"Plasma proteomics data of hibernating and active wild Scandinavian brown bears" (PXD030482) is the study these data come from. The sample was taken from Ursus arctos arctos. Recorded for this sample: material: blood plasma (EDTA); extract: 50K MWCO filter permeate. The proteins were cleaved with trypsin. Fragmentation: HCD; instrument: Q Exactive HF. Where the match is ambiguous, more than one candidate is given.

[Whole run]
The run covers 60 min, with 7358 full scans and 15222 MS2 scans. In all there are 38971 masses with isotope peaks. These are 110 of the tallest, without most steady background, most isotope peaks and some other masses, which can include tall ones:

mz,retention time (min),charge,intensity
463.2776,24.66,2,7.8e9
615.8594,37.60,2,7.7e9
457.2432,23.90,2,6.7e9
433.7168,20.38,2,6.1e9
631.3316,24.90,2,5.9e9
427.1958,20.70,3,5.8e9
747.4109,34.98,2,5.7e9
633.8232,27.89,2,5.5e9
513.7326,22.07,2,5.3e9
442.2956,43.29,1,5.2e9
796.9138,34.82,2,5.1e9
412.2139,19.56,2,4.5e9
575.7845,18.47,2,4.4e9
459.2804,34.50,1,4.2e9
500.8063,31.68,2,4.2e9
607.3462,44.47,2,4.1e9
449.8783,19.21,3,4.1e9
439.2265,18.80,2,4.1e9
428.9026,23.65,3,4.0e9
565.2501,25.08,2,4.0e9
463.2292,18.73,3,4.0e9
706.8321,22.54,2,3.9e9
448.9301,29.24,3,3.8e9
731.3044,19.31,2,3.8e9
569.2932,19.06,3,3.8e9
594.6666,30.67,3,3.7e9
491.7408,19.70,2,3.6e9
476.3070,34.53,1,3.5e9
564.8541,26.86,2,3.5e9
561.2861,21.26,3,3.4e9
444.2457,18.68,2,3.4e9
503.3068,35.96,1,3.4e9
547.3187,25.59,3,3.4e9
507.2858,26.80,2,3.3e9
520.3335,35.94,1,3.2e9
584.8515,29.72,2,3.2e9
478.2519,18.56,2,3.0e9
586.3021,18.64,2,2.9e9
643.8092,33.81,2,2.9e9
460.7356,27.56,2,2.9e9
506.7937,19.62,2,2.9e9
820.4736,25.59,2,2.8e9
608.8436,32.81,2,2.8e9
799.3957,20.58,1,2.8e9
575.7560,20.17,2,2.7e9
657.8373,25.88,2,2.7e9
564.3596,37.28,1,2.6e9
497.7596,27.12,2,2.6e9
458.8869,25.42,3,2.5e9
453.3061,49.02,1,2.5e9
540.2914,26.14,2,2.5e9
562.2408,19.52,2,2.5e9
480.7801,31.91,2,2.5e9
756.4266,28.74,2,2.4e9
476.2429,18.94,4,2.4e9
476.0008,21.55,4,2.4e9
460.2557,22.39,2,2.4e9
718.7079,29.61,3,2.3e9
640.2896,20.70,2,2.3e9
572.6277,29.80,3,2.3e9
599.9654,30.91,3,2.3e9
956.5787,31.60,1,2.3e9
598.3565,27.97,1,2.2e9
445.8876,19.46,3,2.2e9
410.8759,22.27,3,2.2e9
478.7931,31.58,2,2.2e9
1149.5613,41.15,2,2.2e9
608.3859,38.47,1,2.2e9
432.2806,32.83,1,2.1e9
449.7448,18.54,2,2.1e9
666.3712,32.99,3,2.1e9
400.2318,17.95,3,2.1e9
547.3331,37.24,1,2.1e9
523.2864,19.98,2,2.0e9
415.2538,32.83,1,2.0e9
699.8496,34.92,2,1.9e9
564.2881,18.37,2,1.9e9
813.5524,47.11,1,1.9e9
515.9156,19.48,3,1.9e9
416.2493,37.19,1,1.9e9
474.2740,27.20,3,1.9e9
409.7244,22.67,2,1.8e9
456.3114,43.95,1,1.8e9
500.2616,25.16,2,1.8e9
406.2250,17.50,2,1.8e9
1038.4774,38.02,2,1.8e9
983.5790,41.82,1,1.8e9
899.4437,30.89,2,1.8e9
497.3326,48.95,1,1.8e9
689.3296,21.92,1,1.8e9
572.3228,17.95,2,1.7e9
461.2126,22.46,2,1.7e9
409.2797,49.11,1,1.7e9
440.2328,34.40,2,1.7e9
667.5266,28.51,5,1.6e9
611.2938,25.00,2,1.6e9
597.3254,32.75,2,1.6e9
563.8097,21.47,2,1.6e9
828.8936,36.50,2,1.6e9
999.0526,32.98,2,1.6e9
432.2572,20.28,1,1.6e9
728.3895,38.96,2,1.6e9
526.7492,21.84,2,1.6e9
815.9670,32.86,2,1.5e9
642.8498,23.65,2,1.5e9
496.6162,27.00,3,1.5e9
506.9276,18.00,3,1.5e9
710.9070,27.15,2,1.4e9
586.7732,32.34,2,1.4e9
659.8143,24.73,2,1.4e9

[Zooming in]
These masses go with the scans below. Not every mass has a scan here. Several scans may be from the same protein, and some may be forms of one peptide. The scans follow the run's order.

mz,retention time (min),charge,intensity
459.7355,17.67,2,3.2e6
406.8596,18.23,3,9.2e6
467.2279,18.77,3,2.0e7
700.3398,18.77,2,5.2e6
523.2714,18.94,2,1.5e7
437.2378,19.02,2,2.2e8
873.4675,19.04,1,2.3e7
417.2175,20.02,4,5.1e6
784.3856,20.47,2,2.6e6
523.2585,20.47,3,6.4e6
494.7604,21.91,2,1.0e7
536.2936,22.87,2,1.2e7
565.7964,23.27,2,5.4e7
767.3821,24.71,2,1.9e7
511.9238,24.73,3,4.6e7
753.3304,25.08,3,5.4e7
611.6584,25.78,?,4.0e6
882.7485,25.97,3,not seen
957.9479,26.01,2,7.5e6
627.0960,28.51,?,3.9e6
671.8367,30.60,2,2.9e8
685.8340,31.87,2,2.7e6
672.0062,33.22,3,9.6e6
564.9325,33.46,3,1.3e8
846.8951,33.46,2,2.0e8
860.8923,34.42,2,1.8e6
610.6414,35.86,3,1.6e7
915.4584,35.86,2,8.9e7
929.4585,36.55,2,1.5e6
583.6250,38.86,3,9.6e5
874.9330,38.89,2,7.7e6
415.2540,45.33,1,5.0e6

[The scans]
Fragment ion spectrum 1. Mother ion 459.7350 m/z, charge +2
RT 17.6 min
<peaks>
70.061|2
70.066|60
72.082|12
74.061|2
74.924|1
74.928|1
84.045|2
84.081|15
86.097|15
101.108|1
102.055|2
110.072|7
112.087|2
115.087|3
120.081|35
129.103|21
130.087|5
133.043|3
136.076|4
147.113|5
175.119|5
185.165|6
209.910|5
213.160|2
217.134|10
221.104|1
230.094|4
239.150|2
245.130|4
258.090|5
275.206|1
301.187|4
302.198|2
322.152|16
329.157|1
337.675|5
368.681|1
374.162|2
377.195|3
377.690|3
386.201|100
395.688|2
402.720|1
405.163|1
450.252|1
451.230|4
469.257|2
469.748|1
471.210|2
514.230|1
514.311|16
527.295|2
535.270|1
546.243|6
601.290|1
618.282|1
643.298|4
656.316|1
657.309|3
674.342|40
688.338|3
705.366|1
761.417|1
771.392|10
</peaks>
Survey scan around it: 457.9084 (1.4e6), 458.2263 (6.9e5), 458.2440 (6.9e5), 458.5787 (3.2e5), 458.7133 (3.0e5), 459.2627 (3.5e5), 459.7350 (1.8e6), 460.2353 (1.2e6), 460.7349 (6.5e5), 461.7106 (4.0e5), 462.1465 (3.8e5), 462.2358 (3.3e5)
Best candidate: FPC[Carbamidomethyl]GRPGK (confidence 0.98)
Source protein: Vitamin K-dependent protein C (PROC, A0A452R9Y6, Ursus americanus)
Matched peaks: imm P = 70.07, imm K-NH3 = 84.08, imm K = 101.11, imm R-NH3 = 112.09, imm F = 120.08, y1-H2O = 129.10, y1-NH3 = 130.09, imm C(cam) = 133.04, y1 = 147.11, a2 = 217.13, internal-PC[Carbamidomethyl]-CO = 230.09, b2 = 245.13, internal-PC[Carbamidomethyl] = 258.09, y3 = 301.19, y6-NH3++ = 329.16, y6++ = 337.68, internal-C[Carbamidomethyl]GR = 374.16, y7-NH3++ = 377.69, y7++ = 386.20, b3 = 405.16, y5 = 514.31, b5 = 618.28, y6-NH3 = 657.31, y6 = 674.34, y7 = 771.39

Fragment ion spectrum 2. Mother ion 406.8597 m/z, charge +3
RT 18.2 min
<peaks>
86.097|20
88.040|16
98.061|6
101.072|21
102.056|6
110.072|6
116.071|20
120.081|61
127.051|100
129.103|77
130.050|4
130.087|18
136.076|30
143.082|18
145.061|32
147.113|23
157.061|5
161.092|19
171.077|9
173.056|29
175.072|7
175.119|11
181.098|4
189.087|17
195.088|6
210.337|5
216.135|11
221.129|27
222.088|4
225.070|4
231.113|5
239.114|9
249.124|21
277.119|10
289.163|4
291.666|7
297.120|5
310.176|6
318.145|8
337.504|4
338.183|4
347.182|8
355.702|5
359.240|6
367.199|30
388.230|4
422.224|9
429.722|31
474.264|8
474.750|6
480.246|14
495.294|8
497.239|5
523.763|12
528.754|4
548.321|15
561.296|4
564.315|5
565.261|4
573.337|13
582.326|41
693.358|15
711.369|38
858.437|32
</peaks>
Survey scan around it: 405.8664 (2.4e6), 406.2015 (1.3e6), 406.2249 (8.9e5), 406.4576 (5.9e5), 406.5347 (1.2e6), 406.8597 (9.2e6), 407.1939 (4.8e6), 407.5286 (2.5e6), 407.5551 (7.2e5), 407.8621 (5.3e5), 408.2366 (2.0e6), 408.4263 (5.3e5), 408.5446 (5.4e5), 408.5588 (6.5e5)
Best candidate: GDSTFESKGYK (confidence 0.99)
Source protein: Fibrinogen alpha chain (A0A452RFM8, Ursus americanus)
Matched peaks: imm D = 88.04, imm E = 102.06, imm F = 120.08, y1-H2O = 129.10, y1-NH3 = 130.09, imm Y = 136.08, a2 = 145.06, y1 = 147.11, internal-ST-CO = 161.09, internal-ST-H2O = 171.08, b2 = 173.06, internal-ST = 189.09, internal-SK = 216.14, internal-TF-CO = 221.13, internal-TF-H2O = 231.11, internal-TF = 249.12, internal-FE = 277.12, y5++ = 291.67, y2 = 310.18, y6-H2O++ = 347.18, y3 = 367.20, y7++ = 429.72, y8++ = 480.25, y4 = 495.29, y9++ = 523.76, y5-H2O = 564.32, y5 = 582.33, y6-H2O = 693.36, y6 = 711.37, y7 = 858.44

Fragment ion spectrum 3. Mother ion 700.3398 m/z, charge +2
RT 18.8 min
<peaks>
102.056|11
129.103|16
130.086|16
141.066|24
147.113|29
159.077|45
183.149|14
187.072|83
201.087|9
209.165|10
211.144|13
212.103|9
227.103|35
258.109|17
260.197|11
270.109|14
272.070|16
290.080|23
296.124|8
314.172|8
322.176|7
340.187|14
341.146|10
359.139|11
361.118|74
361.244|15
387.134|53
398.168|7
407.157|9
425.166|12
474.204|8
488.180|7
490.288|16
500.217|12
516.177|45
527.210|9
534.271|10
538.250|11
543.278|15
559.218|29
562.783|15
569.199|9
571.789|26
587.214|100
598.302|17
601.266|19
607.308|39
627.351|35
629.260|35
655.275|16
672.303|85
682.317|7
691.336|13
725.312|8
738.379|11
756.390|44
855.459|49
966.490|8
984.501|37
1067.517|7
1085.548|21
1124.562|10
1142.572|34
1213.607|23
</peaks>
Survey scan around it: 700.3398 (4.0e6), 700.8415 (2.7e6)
Best candidate: GEAGTEVEHETLK (confidence 0.99)
Source protein: Fibrinogen alpha chain (A0A452RFM8, Ursus americanus)
Matched peaks: imm E = 102.06, y1-H2O = 129.10, y1-NH3 = 130.09, y1 = 147.11, a2 = 159.08, b2 = 187.07, internal-EA = 201.09, b3 = 258.11, y2 = 260.20, y3 = 361.24, b5-H2O = 398.17, y4 = 490.29, b6-H2O = 527.21, y9-H2O++ = 534.27, y9++ = 543.28, y10-H2O++ = 562.78, y10++ = 571.79, y11-H2O++ = 598.30, y11++ = 607.31, y5 = 627.35, prec-H2O++ = 691.34, y6-H2O = 738.38, y6 = 756.39, y7 = 855.46, y8-H2O = 966.49, y8 = 984.50, y9 = 1085.55, y10-H2O = 1124.56, y10 = 1142.57, y11 = 1213.61

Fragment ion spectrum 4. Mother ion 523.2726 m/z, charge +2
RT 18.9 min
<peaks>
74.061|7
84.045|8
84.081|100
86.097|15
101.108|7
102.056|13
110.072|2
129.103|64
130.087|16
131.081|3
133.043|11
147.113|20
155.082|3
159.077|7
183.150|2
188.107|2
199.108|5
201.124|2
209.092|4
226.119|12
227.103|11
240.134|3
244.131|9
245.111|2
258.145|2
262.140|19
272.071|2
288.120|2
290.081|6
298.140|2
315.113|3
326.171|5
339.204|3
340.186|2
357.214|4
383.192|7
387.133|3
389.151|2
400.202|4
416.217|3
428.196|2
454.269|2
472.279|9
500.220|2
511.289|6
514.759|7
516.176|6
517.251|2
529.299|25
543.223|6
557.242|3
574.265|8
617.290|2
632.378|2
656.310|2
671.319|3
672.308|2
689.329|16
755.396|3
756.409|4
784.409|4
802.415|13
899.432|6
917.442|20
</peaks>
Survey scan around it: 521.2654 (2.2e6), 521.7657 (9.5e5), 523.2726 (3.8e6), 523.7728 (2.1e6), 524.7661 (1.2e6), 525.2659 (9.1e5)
Best candidate: KDLC[Carbamidomethyl]GPLDK (confidence 0.99)
Source protein: Alpha-1-acid glycoprotein (LOC103680130, A0A384DLK6, Ursus maritimus)
Matched peaks: imm K-NH3 = 84.08, imm L/I = 86.10, a1 = 101.11, y1-H2O = 129.10, y1-NH3 = 130.09, imm C(cam) = 133.04, y1 = 147.11, internal-GP = 155.08, b2-H2O = 226.12, b2-NH3 = 227.10, b2 = 244.13, y2-NH3 = 245.11, y2 = 262.14, internal-C[Carbamidomethyl]GP = 315.11, internal-PLD = 326.17, b3-H2O = 339.20, b3-NH3 = 340.19, b3 = 357.21, internal-GPLD = 383.19, internal-DLC[Carbamidomethyl] = 389.15, internal-LC[Carbamidomethyl]GP = 428.20, y4-H2O = 454.27, y4 = 472.28, b4-NH3 = 500.22, y5-H2O = 511.29, prec-NH3++ = 514.76, y5 = 529.30, b5-NH3 = 557.24, b5 = 574.27, b6 = 671.32, y6-NH3 = 672.31, y6 = 689.33, a7 = 756.41, b7 = 784.41, y7 = 802.42, b8 = 899.43, y8 = 917.44

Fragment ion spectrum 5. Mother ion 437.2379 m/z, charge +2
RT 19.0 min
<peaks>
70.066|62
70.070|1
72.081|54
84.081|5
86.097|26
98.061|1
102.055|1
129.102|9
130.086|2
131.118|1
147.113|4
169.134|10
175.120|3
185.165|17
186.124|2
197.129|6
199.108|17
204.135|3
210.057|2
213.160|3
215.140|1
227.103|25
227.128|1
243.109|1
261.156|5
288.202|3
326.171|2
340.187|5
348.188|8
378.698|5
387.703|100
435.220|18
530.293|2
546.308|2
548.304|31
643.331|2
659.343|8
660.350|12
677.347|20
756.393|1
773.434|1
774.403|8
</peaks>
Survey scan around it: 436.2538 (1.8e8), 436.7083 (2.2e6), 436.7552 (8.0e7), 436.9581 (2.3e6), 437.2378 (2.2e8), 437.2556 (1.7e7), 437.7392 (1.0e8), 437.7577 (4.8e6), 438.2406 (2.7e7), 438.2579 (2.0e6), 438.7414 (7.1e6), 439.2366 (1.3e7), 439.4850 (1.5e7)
Best candidate: VPELSSGGK (confidence 0.99)
Source protein: Fibrinogen alpha chain (A0A452RFM8, Ursus americanus)
Matched peaks: imm P = 70.07, imm V = 72.08, imm K-NH3 = 84.08, imm L/I = 86.10, imm E = 102.06, y1-H2O = 129.10, y1-NH3 = 130.09, y1 = 147.11, a2 = 169.13, y2-H2O = 186.12, b2 = 197.13, internal-PE-CO = 199.11, y2 = 204.14, internal-PE = 227.10, y3 = 261.16, b3 = 326.17, internal-PEL = 340.19, y4 = 348.19, y8-H2O++ = 378.70, y8++ = 387.70, y5 = 435.22, y6-H2O = 530.29, y6 = 548.30, y7-H2O = 659.34, y7 = 677.35, y8-H2O = 756.39, y8 = 774.40

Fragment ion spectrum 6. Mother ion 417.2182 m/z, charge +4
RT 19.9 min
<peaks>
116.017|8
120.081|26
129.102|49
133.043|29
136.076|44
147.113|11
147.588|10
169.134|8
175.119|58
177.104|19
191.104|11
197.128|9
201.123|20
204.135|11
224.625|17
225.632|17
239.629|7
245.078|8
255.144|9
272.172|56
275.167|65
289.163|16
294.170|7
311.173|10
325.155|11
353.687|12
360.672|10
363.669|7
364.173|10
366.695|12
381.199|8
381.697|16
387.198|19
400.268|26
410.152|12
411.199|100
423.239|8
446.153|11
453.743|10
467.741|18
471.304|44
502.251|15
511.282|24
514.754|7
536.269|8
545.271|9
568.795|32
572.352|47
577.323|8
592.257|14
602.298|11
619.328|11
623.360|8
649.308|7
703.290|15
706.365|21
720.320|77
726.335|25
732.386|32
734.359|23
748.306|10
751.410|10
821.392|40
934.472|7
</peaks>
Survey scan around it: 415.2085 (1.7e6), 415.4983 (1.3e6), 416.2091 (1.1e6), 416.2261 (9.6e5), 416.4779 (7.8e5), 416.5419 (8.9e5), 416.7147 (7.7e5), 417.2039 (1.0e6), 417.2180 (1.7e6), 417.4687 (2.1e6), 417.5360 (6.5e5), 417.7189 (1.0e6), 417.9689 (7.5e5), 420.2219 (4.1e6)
Best candidate: LAAM[Oxidation]FRDLVFHSSR (confidence 0.75)
Source protein: Alpha-mannosidase (MAN2A2, A0A8M1GUE9, Ursus maritimus), if the peptide is right
Matched peaks: imm F = 120.08, y1 = 175.12, b6++ = 353.69, y6++ = 366.70, b7++ = 411.20, y7++ = 423.24, b8++ = 467.74, b6 = 706.37, y6 = 732.39, b7 = 821.39, b8 = 934.47

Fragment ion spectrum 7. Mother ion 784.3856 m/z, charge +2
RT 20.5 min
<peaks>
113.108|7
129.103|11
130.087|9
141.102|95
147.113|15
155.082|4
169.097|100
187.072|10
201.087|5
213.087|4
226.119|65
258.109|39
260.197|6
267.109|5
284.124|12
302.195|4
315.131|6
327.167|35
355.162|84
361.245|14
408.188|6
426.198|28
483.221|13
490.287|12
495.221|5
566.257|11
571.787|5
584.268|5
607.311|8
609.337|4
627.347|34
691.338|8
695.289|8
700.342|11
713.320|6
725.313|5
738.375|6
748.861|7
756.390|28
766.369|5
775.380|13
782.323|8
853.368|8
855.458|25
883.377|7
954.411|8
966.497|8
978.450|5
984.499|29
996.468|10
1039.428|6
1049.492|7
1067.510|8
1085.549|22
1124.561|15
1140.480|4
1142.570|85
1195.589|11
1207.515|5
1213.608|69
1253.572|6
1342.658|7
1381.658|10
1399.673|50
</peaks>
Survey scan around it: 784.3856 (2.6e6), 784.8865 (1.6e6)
Against scan 3, this peptide measures about 168.09 Da heavier. Shared peaks include that scan's y6, y7, y8, y9, y10, y10++, y11 and y11++. Shifted by that mass: that scan's b2 to 355.16 (b4 here), b3 to 426.20 (b5 here).
Best candidate: [Delta:H(2)C(2)]-AAGEAGTEVEHETLK (confidence 0.85)
Source protein: Fibrinogen alpha chain (A0A452RFM8, Ursus americanus)
Matched peaks: y1-H2O = 129.10, y1-NH3 = 130.09, a2 = 141.10, y1 = 147.11, b2 = 169.10, internal-GE = 187.07, internal-EA = 201.09, b3 = 226.12, internal-AGE = 258.11, y2 = 260.20, internal-EH = 267.11, internal-GEAG = 315.13, a4 = 327.17, b4 = 355.16, y3 = 361.25, b5-H2O = 408.19, b5 = 426.20, b6 = 483.22, y4 = 490.29, internal-EVEH = 495.22, b7-H2O = 566.26, y10++ = 571.79, b7 = 584.27, y11++ = 607.31, y5-H2O = 609.34, y5 = 627.35, y13-H2O++ = 691.34, y13++ = 700.34, y6-H2O = 738.38, y6 = 756.39, prec-H2O++ = 775.38, y7 = 855.46, y8-H2O = 966.50, y8 = 984.50, y9 = 1085.55, y10-H2O = 1124.56, y10 = 1142.57, y11-H2O = 1195.59, b12 = 1207.52, y11 = 1213.61, y12 = 1342.66, y13-H2O = 1381.66, y13 = 1399.67

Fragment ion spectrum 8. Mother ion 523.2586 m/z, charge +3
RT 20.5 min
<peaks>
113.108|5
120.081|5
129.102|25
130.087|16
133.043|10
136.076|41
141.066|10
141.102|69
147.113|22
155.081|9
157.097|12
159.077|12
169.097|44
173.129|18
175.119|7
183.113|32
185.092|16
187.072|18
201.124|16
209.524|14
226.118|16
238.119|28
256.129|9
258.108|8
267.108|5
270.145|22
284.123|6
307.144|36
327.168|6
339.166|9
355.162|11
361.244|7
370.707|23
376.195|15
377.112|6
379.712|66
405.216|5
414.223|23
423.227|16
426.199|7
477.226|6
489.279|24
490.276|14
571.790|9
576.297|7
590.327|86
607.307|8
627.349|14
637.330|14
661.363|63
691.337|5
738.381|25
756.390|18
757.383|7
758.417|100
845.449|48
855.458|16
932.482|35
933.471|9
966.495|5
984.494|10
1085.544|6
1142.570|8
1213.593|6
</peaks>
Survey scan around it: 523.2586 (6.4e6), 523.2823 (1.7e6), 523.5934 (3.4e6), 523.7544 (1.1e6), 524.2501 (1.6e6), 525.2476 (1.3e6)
Same neutral mass as scan 7, in a different charge state and at about the same time. The peaks in common include that scan's y5, y6, y7, y8, y9, y10, y10++ and y11++.
Best candidate: [Delta:H(2)C(2)]-AAGEAGTEVEHETLK (confidence 0.85)
Source protein: Fibrinogen alpha chain (A0A452RFM8, Ursus americanus)
Matched peaks: y1-H2O = 129.10, y1-NH3 = 130.09, a2 = 141.10, y1 = 147.11, b2 = 169.10, b3 = 226.12, internal-AGE = 258.11, a4 = 327.17, b4 = 355.16, y3 = 361.24, b5 = 426.20, y10++ = 571.79, y11++ = 607.31, y5 = 627.35, y13-H2O++ = 691.34, y6-H2O = 738.38, y6 = 756.39, y7 = 855.46, y8-H2O = 966.50, y8 = 984.49, y9 = 1085.54, y10 = 1142.57

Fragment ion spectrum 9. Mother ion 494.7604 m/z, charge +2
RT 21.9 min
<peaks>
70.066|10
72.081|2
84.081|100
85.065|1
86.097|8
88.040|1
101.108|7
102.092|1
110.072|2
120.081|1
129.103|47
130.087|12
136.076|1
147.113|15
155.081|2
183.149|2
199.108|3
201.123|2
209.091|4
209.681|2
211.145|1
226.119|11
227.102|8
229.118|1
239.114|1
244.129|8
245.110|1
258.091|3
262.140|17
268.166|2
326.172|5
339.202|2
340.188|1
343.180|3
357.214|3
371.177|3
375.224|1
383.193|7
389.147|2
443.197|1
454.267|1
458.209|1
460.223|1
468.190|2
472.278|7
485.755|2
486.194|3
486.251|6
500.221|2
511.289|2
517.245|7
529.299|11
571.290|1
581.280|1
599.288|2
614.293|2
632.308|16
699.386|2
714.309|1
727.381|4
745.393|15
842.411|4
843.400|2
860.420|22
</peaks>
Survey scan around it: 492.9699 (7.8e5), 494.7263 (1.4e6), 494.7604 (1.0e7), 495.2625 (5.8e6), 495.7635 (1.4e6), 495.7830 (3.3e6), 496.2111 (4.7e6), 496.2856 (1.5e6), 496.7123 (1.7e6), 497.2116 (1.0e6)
Relative to scan 4, the neutral mass is about 57.02 Da lighter. The peaks in common include that scan's b2, b3, y1, y2, y4 and y5. Moved by the same mass: scan 4's b5 to 517.25, b6 to 614.29, b7 to 727.38, b8 to 842.41, y6 to 632.31.
Best candidate: KDLCGPLDK (confidence 0.99)
Source protein: Alpha-1-acid glycoprotein (LOC103680130, A0A384DLK6, Ursus maritimus)
Matched peaks: imm P = 70.07, imm K-NH3 = 84.08, imm L/I = 86.10, imm D = 88.04, a1 = 101.11, y1-H2O = 129.10, y1-NH3 = 130.09, y1 = 147.11, internal-GP = 155.08, internal-PL-CO = 183.15, internal-DL-CO = 201.12, internal-PL = 211.15, b2-H2O = 226.12, b2-NH3 = 227.10, internal-DL = 229.12, b2 = 244.13, internal-CGP = 258.09, y2 = 262.14, internal-GPL = 268.17, internal-PLD = 326.17, b3-H2O = 339.20, b3-NH3 = 340.19, b3 = 357.21, internal-LCGP = 371.18, y3 = 375.22, internal-GPLD = 383.19, internal-DLCG = 389.15, b4-NH3 = 443.20, y4-H2O = 454.27, b4 = 460.22, y4 = 472.28, prec-H2O++ = 485.76, prec-NH3++ = 486.25, b5-NH3 = 500.22, y5-H2O = 511.29, b5 = 517.25, y5 = 529.30, b6 = 614.29, y6 = 632.31, a7 = 699.39, b7 = 727.38, y7 = 745.39, b8 = 842.41, y8-NH3 = 843.40, y8 = 860.42

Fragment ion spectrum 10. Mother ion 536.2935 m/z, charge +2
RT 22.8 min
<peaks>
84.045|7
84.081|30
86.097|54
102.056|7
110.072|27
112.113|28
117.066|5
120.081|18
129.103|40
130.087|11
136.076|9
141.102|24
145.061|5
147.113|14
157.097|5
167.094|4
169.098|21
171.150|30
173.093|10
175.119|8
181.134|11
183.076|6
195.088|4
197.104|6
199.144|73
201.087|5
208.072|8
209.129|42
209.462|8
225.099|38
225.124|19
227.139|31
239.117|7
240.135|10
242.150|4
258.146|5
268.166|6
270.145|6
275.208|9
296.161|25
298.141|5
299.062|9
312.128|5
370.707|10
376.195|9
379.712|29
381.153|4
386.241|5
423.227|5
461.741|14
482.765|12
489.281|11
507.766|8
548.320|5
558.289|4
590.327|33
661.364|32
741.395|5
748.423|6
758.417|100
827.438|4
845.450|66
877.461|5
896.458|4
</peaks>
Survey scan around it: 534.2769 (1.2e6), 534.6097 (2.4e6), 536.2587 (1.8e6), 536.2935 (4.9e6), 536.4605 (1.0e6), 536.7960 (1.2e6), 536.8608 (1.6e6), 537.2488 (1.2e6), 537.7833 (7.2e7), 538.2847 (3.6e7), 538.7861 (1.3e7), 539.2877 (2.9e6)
Best candidate: [Delta:H(2)C(2)]-LSSPATLNSR (confidence 0.80)
Source protein: Trypsin (P00761, Sus scrofa), a common contaminant, if the peptide is right
Matched peaks: imm L/I = 86.10, a1 = 112.11, internal-PA-CO = 141.10, internal-PA = 169.10, internal-AT = 173.09, y1 = 175.12, a2 = 199.14, b2-H2O = 209.13, b2 = 227.14, internal-PAT = 270.15, b3-H2O = 296.16, y7-H2O++ = 370.71, y3 = 376.20, y7++ = 379.71, y8++ = 423.23, y4 = 489.28, y5 = 590.33, y6 = 661.36, y7-NH3 = 741.40, y7 = 758.42, y8-H2O = 827.44, y8 = 845.45

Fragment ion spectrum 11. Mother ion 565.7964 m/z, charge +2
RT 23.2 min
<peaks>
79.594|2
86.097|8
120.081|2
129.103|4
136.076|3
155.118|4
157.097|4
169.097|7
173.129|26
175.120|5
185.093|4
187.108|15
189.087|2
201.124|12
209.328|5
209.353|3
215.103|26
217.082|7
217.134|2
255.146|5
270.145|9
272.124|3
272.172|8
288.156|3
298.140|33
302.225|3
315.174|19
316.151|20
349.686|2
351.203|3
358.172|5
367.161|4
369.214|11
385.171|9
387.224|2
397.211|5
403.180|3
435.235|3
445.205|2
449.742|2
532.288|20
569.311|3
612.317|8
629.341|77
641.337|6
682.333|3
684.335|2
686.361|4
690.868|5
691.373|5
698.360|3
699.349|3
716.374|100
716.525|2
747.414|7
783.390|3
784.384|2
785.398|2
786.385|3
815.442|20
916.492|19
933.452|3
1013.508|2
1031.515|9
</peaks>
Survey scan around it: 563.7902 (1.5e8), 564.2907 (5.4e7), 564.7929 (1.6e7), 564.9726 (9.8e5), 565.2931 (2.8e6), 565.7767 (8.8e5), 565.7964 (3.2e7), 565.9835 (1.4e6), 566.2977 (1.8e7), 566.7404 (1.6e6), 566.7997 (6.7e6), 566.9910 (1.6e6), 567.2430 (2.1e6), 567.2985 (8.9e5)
Best candidate: VDTVSPPYPR (confidence 0.99)
Source protein: Vitronectin (VTN, A0A384CFD0, Ursus maritimus)
Matched peaks: imm Y = 136.08, internal-SP-CO = 157.10, internal-TV-CO = 173.13, y1 = 175.12, internal-SP = 185.09, a2 = 187.11, internal-DT-CO = 189.09, internal-TV = 201.12, b2 = 215.10, internal-DT = 217.08, y2-NH3 = 255.15, y2 = 272.17, a3 = 288.16, b3-H2O = 298.14, y5++ = 315.17, b3 = 316.15, y6-H2O++ = 349.69, b4-H2O = 397.21, internal-DTVS = 403.18, y3 = 435.24, internal-SPPY = 445.21, y8-H2O++ = 449.74, y4 = 532.29, y5-NH3 = 612.32, y5 = 629.34, y6-H2O = 698.36, y6-NH3 = 699.35, y6 = 716.37, y7 = 815.44, y8 = 916.49, y9-H2O = 1013.51, y9 = 1031.52

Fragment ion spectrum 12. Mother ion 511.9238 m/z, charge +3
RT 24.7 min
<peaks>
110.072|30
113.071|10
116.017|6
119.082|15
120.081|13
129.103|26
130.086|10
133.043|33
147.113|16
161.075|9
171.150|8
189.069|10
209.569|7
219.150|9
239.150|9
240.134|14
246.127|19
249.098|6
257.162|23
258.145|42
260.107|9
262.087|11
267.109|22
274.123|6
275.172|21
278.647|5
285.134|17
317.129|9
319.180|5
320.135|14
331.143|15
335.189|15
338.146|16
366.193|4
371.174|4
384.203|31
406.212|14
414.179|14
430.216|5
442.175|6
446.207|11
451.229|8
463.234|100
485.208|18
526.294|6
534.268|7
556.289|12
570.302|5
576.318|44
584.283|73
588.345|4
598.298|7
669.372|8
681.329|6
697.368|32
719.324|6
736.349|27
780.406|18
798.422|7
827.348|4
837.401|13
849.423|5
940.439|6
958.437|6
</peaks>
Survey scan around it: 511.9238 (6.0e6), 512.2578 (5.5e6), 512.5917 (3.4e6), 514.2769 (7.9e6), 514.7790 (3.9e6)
Best candidate: VFHEAITC[Carbamidomethyl]IGMQK (confidence 0.99)
Source protein: Alpha-1-acid glycoprotein (LOC103680130, A0A384DLK6, Ursus maritimus)
Matched peaks: imm H = 110.07, imm F = 120.08, y1-H2O = 129.10, y1-NH3 = 130.09, imm C(cam) = 133.04, y1 = 147.11, internal-GM-CO = 161.08, internal-GM = 189.07, a2 = 219.15, internal-C[Carbamidomethyl]I-CO = 246.13, internal-HE-H2O = 249.10, y2-H2O = 257.16, y2-NH3 = 258.15, internal-MQ = 260.11, internal-TC[Carbamidomethyl] = 262.09, internal-HE = 267.11, internal-C[Carbamidomethyl]I = 274.12, y2 = 275.17, internal-FH = 285.13, internal-GMQ = 317.13, internal-HEA-H2O = 320.14, internal-C[Carbamidomethyl]IG = 331.14, internal-HEA = 338.15, b3-H2O = 366.19, b3 = 384.20, y3 = 406.21, internal-FHE = 414.18, internal-IGMQ = 430.22, y4-NH3 = 446.21, internal-HEAI = 451.23, y4 = 463.23, a5 = 556.29, y5 = 576.32, b5 = 584.28, a6 = 669.37, b6 = 697.37, y6-NH3 = 719.32, y6 = 736.35, b7-H2O = 780.41, b7 = 798.42, y7 = 837.40, b8-H2O = 940.44, b8 = 958.44

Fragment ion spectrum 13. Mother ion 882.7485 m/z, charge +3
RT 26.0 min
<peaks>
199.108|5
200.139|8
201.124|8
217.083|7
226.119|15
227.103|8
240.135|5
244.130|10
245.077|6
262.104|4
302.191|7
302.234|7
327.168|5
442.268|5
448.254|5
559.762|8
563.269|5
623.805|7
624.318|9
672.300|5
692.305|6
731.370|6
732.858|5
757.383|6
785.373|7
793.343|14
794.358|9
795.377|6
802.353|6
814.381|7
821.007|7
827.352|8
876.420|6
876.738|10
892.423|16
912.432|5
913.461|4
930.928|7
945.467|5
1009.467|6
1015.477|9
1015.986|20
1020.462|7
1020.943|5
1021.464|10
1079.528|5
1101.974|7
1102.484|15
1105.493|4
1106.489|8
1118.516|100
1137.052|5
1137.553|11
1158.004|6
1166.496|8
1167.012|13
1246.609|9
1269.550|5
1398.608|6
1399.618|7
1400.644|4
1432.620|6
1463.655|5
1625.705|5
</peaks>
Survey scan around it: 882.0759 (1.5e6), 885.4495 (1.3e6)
Best candidate: DEQNKGLSFYTDKPEVTEEQMR via the M+2 peak (confidence 0.98)
Source protein: Alpha-1-acid glycoprotein (LOC103680130, A0A384DLK6, Ursus maritimus)
Matched peaks: internal-PE-CO = 199.11, internal-LS = 201.12, a2 = 217.08, internal-PE = 227.10, internal-DK = 244.13, b2 = 245.08, y9++ = 559.76, y4 = 563.27, y10++ = 623.81, b6 = 672.30, y5 = 692.31, a7 = 757.38, b7 = 785.37, y6 = 793.34, y7 = 892.42, y17++ = 1015.48, y17++ M+1 = 1015.99, y8 = 1021.46, y18++ = 1079.53, y9 = 1118.52, y10 = 1246.61, b12 = 1398.61, b12 M+1 = 1399.62

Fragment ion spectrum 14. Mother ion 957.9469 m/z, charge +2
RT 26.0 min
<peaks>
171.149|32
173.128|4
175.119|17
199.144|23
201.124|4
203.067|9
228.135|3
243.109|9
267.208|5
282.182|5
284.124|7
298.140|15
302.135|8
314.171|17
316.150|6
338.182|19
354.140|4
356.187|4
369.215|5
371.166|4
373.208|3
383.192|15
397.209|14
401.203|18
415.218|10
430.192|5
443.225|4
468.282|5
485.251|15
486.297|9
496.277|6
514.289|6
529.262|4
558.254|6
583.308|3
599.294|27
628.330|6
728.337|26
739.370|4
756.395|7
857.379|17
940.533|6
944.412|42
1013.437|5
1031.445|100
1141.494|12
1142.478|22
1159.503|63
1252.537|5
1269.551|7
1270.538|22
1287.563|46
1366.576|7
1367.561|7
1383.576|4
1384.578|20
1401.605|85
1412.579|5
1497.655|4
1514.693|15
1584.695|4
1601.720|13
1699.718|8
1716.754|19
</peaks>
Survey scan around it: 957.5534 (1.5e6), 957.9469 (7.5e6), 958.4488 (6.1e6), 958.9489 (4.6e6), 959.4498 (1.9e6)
Best candidate: VVDSLNQQSSEENFYR (confidence 0.99)
Source protein: Cathelicidin antimicrobial peptide (A0A452SE84, Ursus americanus)
Matched peaks: a2 = 171.15, internal-SL-CO = 173.13, y1 = 175.12, b2 = 199.14, internal-SL = 201.12, internal-DS = 203.07, internal-LN = 228.14, internal-NQ = 243.11, internal-VDS-H2O = 284.12, internal-DSL-H2O = 298.14, internal-VDS = 302.14, b3 = 314.17, internal-DSL = 316.15, y2 = 338.18, internal-NQQ = 371.17, a4 = 373.21, b4-H2O = 383.19, b4 = 401.20, internal-VDSL = 415.22, internal-DSLN = 430.19, internal-SLNQ = 443.23, y3 = 485.25, a5 = 486.30, b5-H2O = 496.28, b5 = 514.29, y4 = 599.29, b6 = 628.33, y5 = 728.34, b7-NH3 = 739.37, b7 = 756.40, y6 = 857.38, y7 = 944.41, y8-H2O = 1013.44, y8 = 1031.45, y9-H2O = 1141.49, y9-NH3 = 1142.48, y9 = 1159.50, y10-H2O = 1269.55, y10-NH3 = 1270.54, y10 = 1287.56, y11-NH3 = 1384.58, y11 = 1401.61, y12-NH3 = 1497.66, y12 = 1514.69, y13-NH3 = 1584.70, y13 = 1601.72, y14-NH3 = 1699.72, y14 = 1716.75

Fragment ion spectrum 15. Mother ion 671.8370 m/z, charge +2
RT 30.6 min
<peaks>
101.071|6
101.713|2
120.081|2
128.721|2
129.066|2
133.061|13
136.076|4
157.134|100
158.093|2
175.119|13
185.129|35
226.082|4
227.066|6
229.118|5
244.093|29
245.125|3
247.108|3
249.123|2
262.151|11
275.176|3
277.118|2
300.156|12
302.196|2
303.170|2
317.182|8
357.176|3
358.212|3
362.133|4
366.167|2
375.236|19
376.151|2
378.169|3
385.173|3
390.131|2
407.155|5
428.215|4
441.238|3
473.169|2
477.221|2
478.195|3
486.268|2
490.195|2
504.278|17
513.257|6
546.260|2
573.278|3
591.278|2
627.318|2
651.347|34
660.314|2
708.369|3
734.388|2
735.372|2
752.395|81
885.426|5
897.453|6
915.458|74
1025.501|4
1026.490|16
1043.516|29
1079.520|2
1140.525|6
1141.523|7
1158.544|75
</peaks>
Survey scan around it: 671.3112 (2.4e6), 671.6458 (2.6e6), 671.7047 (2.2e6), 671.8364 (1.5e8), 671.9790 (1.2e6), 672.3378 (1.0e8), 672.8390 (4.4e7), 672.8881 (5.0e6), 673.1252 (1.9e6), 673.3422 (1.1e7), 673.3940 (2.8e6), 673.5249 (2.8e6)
Best candidate: AIDQYTFELSR (confidence 0.99)
Source protein: Vitamin D-binding protein (GC, A0A452TH18, Ursus maritimus)
Matched peaks: imm Q = 101.07, imm F = 120.08, imm Y = 136.08, a2 = 157.13, y1-NH3 = 158.09, y1 = 175.12, b2 = 185.13, internal-ID = 229.12, internal-DQ = 244.09, y2-NH3 = 245.13, internal-TF = 249.12, y2 = 262.15, internal-FE = 277.12, b3 = 300.16, internal-IDQ = 357.18, y3-NH3 = 358.21, y3 = 375.24, internal-TFE = 378.17, internal-DQY = 407.16, b4 = 428.22, y4-H2O = 486.27, y4 = 504.28, y8-H2O++ = 513.26, b5 = 591.28, y10-H2O++ = 627.32, y5 = 651.35, y6-H2O = 734.39, y6-NH3 = 735.37, y6 = 752.40, y7-H2O = 897.45, y7 = 915.46, y8-H2O = 1025.50, y8-NH3 = 1026.49, y8 = 1043.52, y9-H2O = 1140.53, y9-NH3 = 1141.52, y9 = 1158.54

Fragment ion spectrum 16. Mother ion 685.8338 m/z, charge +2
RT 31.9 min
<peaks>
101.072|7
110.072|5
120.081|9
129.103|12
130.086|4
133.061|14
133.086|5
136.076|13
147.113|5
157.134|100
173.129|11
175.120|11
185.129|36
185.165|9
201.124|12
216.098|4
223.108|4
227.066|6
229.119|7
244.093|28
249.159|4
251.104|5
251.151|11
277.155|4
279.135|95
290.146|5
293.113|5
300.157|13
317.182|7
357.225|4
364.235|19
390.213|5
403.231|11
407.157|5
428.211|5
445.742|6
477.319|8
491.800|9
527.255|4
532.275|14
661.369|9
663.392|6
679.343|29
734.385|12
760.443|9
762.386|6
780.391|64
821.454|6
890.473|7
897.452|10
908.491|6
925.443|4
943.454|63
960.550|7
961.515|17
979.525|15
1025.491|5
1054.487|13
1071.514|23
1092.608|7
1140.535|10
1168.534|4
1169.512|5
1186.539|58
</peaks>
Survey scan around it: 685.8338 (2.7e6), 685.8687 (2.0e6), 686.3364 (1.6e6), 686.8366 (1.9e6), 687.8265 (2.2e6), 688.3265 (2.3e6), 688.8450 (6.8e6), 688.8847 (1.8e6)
Compared with scan 15, this peptide measures about 27.99 Da heavier. The peaks in common include scan 15's b2, b3, b4 and y1. Shifted by that mass: scan 15's y2 to 290.15, y3 to 403.23, y4 to 532.28, y5 to 679.34, y6 to 780.39.
Best candidate: AIDQYTFELS[Formyl]R (confidence 0.90)
Source protein: Vitamin D-binding protein (GC, A0A452TH18, Ursus maritimus)
Matched peaks: imm Q = 101.07, imm F = 120.08, imm Y = 136.08, a2 = 157.13, y1 = 175.12, b2 = 185.13, internal-ID-CO = 201.12, internal-DQ-CO = 216.10, internal-ID = 229.12, internal-DQ = 244.09, y2 = 290.15, b3 = 300.16, y3 = 403.23, internal-DQY = 407.16, b4 = 428.21, y8-H2O++ = 527.26, y4 = 532.28, y5 = 679.34, y6-H2O = 762.39, y6 = 780.39, y7-H2O = 925.44, y7 = 943.45, y8-NH3 = 1054.49, y8 = 1071.51, y9-H2O = 1168.53, y9-NH3 = 1169.51, y9 = 1186.54

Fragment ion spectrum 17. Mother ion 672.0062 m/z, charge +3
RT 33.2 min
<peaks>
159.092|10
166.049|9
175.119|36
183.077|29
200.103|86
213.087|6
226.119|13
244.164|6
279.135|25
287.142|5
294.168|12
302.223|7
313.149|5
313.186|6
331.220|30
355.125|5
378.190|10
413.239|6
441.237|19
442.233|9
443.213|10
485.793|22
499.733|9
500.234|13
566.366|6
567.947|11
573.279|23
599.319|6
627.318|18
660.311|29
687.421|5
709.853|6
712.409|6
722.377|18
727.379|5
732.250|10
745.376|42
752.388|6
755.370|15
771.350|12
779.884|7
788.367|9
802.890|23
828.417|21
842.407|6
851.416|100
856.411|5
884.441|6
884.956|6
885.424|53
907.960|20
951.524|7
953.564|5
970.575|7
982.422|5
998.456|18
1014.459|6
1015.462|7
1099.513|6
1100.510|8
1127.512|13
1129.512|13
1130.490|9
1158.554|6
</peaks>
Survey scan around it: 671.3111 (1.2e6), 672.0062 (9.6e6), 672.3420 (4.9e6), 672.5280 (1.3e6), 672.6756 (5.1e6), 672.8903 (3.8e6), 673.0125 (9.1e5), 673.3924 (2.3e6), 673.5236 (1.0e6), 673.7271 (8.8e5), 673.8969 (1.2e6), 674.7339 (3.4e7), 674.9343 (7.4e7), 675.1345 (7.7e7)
Best candidate: AQLPDAS[Formyl]SMDLQGLIDRR (confidence 0.20); AQLPDASS[Formyl]MDLQGLIDRR (confidence 0.20)
Source protein: Vitamin D-binding protein (GC, A0A452TH18, Ursus maritimus), if the peptide is right
Matched peaks, assuming the first: y1 = 175.12, b2-NH3 = 183.08, b2 = 200.10, internal-PD = 213.09, b3 = 313.19, y2 = 331.22, y8++ = 485.79, y15+++ = 567.95, y12++ = 709.85, y6-NH3 = 712.41, y13++ = 745.38, y14++ = 802.89, y15-H2O++ = 842.41, y15++ = 851.42, y16++ = 907.96, y8 = 970.58

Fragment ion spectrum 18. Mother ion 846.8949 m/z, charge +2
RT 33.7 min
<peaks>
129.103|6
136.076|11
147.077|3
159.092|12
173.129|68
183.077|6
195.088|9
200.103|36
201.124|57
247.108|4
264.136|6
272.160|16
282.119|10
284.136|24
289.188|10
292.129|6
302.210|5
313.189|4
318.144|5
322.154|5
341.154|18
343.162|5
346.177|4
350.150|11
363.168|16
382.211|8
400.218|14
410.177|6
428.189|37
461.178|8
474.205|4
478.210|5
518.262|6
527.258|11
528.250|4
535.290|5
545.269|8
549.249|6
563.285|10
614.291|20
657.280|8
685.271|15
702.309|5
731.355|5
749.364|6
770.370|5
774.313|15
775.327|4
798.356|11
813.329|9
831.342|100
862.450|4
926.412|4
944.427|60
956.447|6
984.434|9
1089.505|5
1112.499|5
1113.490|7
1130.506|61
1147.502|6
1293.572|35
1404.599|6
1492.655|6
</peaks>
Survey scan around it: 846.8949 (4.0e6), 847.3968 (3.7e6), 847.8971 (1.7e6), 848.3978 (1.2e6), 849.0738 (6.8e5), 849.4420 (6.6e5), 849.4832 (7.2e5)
Best candidate: SIAQYWLGC[Carbamidomethyl]SVSGHQ (confidence 0.99)
Source protein: Vitronectin (VTN, A0A384CFD0, Ursus maritimus)
Matched peaks: imm Y = 136.08, y1 = 147.08, imm W = 159.09, a2 = 173.13, internal-GH = 195.09, internal-AQ = 200.10, b2 = 201.12, internal-QY-CO = 264.14, b3 = 272.16, internal-SGH = 282.12, y2 = 284.14, internal-QY = 292.13, internal-IAQ = 313.19, internal-YW-CO = 322.15, y3 = 341.15, internal-YW = 350.15, internal-AQY = 363.17, b4-H2O = 382.21, b4 = 400.22, y4-H2O = 410.18, y4 = 428.19, internal-QYW = 478.21, y5 = 527.26, a5 = 535.29, b5-H2O = 545.27, internal-AQYW = 549.25, b5 = 563.29, y6 = 614.29, y12-H2O++ = 702.31, b6-H2O = 731.36, b6 = 749.36, y7 = 774.31, y8-H2O = 813.33, y8 = 831.34, b7 = 862.45, y9-H2O = 926.41, y9 = 944.43, y10-H2O = 1112.50, y10-NH3 = 1113.49, y10 = 1130.51, y11 = 1293.57, y12-NH3 = 1404.60, y13 = 1492.66

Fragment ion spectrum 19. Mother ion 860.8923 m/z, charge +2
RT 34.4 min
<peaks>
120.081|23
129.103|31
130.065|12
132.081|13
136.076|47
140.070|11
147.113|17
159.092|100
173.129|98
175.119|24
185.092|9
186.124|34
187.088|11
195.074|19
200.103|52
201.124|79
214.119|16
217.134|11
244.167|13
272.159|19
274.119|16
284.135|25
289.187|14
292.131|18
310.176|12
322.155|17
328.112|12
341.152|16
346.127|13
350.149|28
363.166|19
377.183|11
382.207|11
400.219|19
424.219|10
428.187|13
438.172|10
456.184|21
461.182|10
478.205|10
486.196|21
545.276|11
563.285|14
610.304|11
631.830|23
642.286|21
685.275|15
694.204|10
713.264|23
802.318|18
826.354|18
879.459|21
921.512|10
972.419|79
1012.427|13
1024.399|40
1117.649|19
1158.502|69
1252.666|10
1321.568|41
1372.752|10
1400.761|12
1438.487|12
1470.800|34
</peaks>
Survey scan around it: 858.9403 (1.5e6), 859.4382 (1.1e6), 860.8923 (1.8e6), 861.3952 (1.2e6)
Compared with scan 18, the neutral mass is about 27.99 Da heavier. The peaks in common include scan 18's b2, b3, b4, b5, y2 and y3. Moved by the same mass: that scan's y4 to 456.18, y6 to 642.29, y7 to 802.32, y9 to 972.42, y10 to 1158.50.
Best candidate: SIAQYWLGC[Carbamidomethyl]SVS[Formyl]GHQ (confidence 0.80); SIAQYWLGC[Carbamidomethyl]S[Formyl]VSGHQ (confidence 0.05)
Source protein: Vitronectin (VTN, A0A384CFD0, Ursus maritimus)
Matched peaks, assuming the first: imm Y = 136.08, imm W = 159.09, a2 = 173.13, internal-AQ = 200.10, b2 = 201.12, a3 = 244.17, b3 = 272.16, y2 = 284.14, internal-QY = 292.13, internal-YW-CO = 322.16, y3 = 341.15, internal-YW = 350.15, internal-AQY = 363.17, b4-H2O = 382.21, b4 = 400.22, y4-H2O = 438.17, y4 = 456.18, y9-NH3++ = 478.21, b5-H2O = 545.28, b5 = 563.29, y6 = 642.29, y7 = 802.32, y9 = 972.42, y10 = 1158.50, y11 = 1321.57

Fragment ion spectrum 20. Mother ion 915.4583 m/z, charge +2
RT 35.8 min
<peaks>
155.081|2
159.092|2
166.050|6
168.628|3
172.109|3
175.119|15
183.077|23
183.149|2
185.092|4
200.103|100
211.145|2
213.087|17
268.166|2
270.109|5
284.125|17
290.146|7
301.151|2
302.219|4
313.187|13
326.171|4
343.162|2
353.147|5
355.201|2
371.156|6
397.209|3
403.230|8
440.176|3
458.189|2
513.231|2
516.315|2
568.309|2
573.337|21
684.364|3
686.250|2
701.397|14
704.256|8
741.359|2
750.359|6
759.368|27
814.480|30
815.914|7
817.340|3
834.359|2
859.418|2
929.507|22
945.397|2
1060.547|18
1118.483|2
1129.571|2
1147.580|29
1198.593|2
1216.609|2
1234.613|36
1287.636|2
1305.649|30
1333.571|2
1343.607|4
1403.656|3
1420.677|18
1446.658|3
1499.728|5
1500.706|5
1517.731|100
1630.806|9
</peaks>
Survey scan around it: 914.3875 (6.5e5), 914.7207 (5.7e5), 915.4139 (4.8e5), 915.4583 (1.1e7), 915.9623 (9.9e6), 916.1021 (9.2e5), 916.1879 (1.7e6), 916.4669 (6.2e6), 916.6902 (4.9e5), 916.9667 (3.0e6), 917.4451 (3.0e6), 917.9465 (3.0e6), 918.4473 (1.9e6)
Best candidate: AQLPDASSMDLQGLIDR (confidence 0.99)
Source protein: Vitamin D-binding protein (GC, A0A452TH18, Ursus maritimus)
Matched peaks: a2 = 172.11, y1 = 175.12, b2-NH3 = 183.08, internal-LP-CO = 183.15, internal-PD-CO = 185.09, b2 = 200.10, internal-LP = 211.15, internal-PD = 213.09, internal-PDA = 284.13, y2 = 290.15, b3 = 313.19, internal-LPD = 326.17, internal-PDAS = 371.16, internal-LPDA = 397.21, y3 = 403.23, internal-PDASS = 458.19, y4 = 516.32, y5 = 573.34, y6-NH3 = 684.36, y6 = 701.40, y14-H2O++ = 750.36, y14++ = 759.37, y7 = 814.48, y15++ = 815.91, y8 = 929.51, y9 = 1060.55, y10-H2O = 1129.57, y10 = 1147.58, y11-H2O = 1216.61, y11 = 1234.61, y12-H2O = 1287.64, y12 = 1305.65, y13-NH3 = 1403.66, y13 = 1420.68, y14-H2O = 1499.73, y14-NH3 = 1500.71, y14 = 1517.73, y15 = 1630.81

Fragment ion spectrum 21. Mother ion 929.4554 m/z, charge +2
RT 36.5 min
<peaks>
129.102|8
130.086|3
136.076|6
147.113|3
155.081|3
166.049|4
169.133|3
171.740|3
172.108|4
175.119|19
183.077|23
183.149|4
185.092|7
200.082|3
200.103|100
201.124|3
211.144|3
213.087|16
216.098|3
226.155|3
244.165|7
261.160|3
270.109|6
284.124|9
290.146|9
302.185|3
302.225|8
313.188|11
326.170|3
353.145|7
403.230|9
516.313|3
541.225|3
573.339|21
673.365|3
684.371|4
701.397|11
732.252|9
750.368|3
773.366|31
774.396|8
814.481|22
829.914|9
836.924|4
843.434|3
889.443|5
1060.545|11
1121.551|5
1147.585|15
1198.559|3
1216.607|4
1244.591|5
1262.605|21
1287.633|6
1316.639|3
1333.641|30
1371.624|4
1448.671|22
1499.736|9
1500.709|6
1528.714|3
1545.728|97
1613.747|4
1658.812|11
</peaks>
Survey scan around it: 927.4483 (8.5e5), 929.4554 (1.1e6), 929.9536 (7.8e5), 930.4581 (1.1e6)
Against scan 20, the neutral mass is about 27.99 Da heavier. Recurring here: scan 20's y2, y3, y4, y5, y6, y7, y9 and y10. Moved by the same mass, divided by the ion's charge: scan 20's y11 to 1262.61, y12 to 1333.64, y13 to 1448.67, y14 to 1545.73, y14++ to 773.37.
Best candidate: AQLPDAS[Formyl]SMDLQGLIDR (confidence 0.90)
Source protein: Vitamin D-binding protein (GC, A0A452TH18, Ursus maritimus)
Matched peaks: a2 = 172.11, y1 = 175.12, b2-NH3 = 183.08, internal-LP-CO = 183.15, internal-PD-CO = 185.09, b2 = 200.10, internal-LP = 211.14, internal-PD = 213.09, internal-PDA = 284.12, y2 = 290.15, b3 = 313.19, internal-LPD = 326.17, y3 = 403.23, y4 = 516.31, y5 = 573.34, y6-NH3 = 684.37, y6 = 701.40, y14++ = 773.37, y7 = 814.48, y15++ = 829.91, y9 = 1060.55, y10 = 1147.59, y11-H2O = 1244.59, y11 = 1262.61, y12 = 1333.64, y13 = 1448.67, y14-NH3 = 1528.71, y14 = 1545.73, y15 = 1658.81

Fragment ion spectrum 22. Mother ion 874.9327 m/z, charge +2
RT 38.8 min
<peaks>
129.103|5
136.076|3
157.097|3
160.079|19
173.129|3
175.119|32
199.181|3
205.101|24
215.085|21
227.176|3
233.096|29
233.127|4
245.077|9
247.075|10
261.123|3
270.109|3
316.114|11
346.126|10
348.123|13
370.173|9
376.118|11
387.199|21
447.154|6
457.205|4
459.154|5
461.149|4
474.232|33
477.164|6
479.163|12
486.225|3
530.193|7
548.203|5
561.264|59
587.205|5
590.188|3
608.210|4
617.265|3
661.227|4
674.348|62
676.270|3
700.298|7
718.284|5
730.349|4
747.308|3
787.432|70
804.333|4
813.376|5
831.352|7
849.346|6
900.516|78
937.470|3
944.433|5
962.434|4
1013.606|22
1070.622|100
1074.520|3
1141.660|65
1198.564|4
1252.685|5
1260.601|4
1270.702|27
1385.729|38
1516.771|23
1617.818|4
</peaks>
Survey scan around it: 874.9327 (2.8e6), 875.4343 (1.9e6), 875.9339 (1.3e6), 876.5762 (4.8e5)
Best candidate: MTMDEAGLLLLSSPDR (confidence 0.99)
Source protein: Inter-alpha-trypsin inhibitor heavy chain 4 (ITIH4, A0A452RB11, Ursus americanus)
Matched peaks: y1 = 175.12, internal-LL-CO = 199.18, a2 = 205.10, b2-H2O = 215.09, internal-LL = 227.18, b2 = 233.10, internal-DE = 245.08, internal-MD = 247.08, internal-DEA = 316.11, b3-H2O = 346.13, internal-TMD = 348.12, y3-NH3 = 370.17, internal-MDE = 376.12, y3 = 387.20, internal-MDEA = 447.15, y4-NH3 = 457.21, b4-H2O = 461.15, y4 = 474.23, internal-TMDE = 477.16, b4 = 479.16, y5 = 561.26, b5 = 608.21, b6-H2O = 661.23, y6 = 674.35, y7 = 787.43, b8 = 849.35, y8 = 900.52, b9 = 962.43, y9 = 1013.61, y10 = 1070.62, y11 = 1141.66, y12-H2O = 1252.69, y12 = 1270.70, y13 = 1385.73, y14 = 1516.77, y15 = 1617.82

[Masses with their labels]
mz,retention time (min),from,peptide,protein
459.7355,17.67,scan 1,FPC[Carbamidomethyl]GRPGK,PROC
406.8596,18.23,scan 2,GDSTFESKGYK,Fibrinogen alpha chain (A0A452RFM8)
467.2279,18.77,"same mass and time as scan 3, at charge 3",GEAGTEVEHETLK,Fibrinogen alpha chain (A0A452RFM8)
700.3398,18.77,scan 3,GEAGTEVEHETLK,Fibrinogen alpha chain (A0A452RFM8)
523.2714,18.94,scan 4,KDLC[Carbamidomethyl]GPLDK,Alpha-1-acid glycoprotein (A0A384DLK6)
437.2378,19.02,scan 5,VPELSSGGK,Fibrinogen alpha chain (A0A452RFM8)
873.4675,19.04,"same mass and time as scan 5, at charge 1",VPELSSGGK,Fibrinogen alpha chain (A0A452RFM8)
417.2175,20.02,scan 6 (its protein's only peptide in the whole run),LAAM[Oxidation]FRDLVFHSSR (uncertain),"MAN2A2, if the peptide is right (rests on one peptide)"
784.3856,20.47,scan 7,[Delta:H(2)C(2)]-AAGEAGTEVEHETLK,Fibrinogen alpha chain (A0A452RFM8)
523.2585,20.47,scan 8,[Delta:H(2)C(2)]-AAGEAGTEVEHETLK,Fibrinogen alpha chain (A0A452RFM8)
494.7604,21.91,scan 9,KDLCGPLDK,Alpha-1-acid glycoprotein (A0A384DLK6)
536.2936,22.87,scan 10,[Delta:H(2)C(2)]-LSSPATLNSR (uncertain),"Trypsin (P00761) of Sus scrofa, a contaminant, if the peptide is right"
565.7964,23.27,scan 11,VDTVSPPYPR,VTN
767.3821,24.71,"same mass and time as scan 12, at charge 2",VFHEAITC[Carbamidomethyl]IGMQK,Alpha-1-acid glycoprotein (A0A384DLK6)
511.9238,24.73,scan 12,VFHEAITC[Carbamidomethyl]IGMQK,Alpha-1-acid glycoprotein (A0A384DLK6)
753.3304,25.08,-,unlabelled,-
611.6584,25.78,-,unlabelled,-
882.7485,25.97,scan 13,DEQNKGLSFYTDKPEVTEEQMR via the M+2 peak,Alpha-1-acid glycoprotein (A0A384DLK6)
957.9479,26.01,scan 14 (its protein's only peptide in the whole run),VVDSLNQQSSEENFYR,Cathelicidin antimicrobial peptide (A0A452SE84) (rests on one peptide)
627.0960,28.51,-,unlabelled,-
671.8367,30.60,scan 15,AIDQYTFELSR,Vitamin D-binding protein (A0A452TH18)
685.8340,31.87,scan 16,AIDQYTFELS[Formyl]R,Vitamin D-binding protein (A0A452TH18)
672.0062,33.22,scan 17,AQLPDAS[Formyl]SMDLQGLIDRR (only a guess),"Vitamin D-binding protein (A0A452TH18), if the peptide is right"
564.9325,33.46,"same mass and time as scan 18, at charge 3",SIAQYWLGC[Carbamidomethyl]SVSGHQ,VTN
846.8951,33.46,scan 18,SIAQYWLGC[Carbamidomethyl]SVSGHQ,VTN
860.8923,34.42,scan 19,SIAQYWLGC[Carbamidomethyl]SVS[Formyl]GHQ (site uncertain),VTN
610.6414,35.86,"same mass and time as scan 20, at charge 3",AQLPDASSMDLQGLIDR,Vitamin D-binding protein (A0A452TH18)
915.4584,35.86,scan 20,AQLPDASSMDLQGLIDR,Vitamin D-binding protein (A0A452TH18)
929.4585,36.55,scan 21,AQLPDAS[Formyl]SMDLQGLIDR,Vitamin D-binding protein (A0A452TH18)
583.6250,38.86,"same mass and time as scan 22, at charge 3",MTMDEAGLLLLSSPDR,ITIH4
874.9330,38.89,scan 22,MTMDEAGLLLLSSPDR,ITIH4
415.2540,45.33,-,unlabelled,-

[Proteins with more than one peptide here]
- Scans 2, 3, 5, 7 and 8: 4 peptides of Fibrinogen alpha chain (A0A452RFM8, Ursus americanus). These scans cover residues 755-763 and 781-806 of its 1064 residues.
- Scans 4, 9, 12 and 13: 3 peptides of Alpha-1-acid glycoprotein (LOC103680130, A0A384DLK6, Ursus maritimus). These scans cover residues 136-170 and 180-188 of its 205 residues.
- Scans 11, 18 and 19: 2 peptides of Vitronectin (VTN, A0A384CFD0, Ursus maritimus). These scans cover residues 446-470 of its 470 residues.
- Scans 15, 16, 20 and 21: 2 peptides of Vitamin D-binding protein (GC, A0A452TH18, Ursus maritimus). These scans cover residues 429-439 and 515-531 of its 561 residues. Scan 17 may belong here too.